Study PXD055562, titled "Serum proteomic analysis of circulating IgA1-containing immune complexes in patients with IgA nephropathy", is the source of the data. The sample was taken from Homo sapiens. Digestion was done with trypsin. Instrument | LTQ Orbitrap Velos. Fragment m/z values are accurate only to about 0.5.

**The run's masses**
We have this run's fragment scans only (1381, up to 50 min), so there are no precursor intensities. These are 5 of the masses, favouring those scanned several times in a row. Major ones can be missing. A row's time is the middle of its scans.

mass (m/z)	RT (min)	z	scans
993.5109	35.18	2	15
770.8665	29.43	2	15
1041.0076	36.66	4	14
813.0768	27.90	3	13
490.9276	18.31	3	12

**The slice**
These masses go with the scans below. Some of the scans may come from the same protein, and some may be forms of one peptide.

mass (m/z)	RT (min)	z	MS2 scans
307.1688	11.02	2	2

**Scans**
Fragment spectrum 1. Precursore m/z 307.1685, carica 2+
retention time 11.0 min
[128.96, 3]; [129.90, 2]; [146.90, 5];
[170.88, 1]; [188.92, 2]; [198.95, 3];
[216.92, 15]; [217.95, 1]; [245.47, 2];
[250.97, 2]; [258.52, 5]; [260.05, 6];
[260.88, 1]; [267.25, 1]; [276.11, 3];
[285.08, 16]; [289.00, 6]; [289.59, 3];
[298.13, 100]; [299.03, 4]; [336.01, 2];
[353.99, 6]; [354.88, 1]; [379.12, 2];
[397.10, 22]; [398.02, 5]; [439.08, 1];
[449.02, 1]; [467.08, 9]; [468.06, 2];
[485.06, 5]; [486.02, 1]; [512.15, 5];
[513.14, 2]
Annotated peaks:
* 146.90 = y1
* 512.15 = y6
* 467.08 = b6
* 128.96 = y1-H2O
* 285.08 = a4
* 298.13 = p-H2O 2+
* 468.06 = b6 isotope
* 513.14 = y6 isotope
Best candidate: TGGPGPK - moderate
From: Isobutyryl-CoA dehydrogenase, mitochondrial (ACAD8, Q9UKU7), if the peptide is right

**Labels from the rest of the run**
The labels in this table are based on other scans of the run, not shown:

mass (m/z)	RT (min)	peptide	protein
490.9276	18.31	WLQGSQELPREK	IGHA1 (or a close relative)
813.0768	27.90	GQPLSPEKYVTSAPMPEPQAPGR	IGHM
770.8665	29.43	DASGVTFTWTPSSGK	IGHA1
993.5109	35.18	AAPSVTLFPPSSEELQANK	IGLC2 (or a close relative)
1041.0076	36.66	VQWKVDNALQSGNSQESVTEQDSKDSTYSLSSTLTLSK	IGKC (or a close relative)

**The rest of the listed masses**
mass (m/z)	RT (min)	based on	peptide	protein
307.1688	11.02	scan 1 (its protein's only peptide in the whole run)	TGGPGPK (uncertain)	ACAD8, if the peptide is right (rests on one peptide)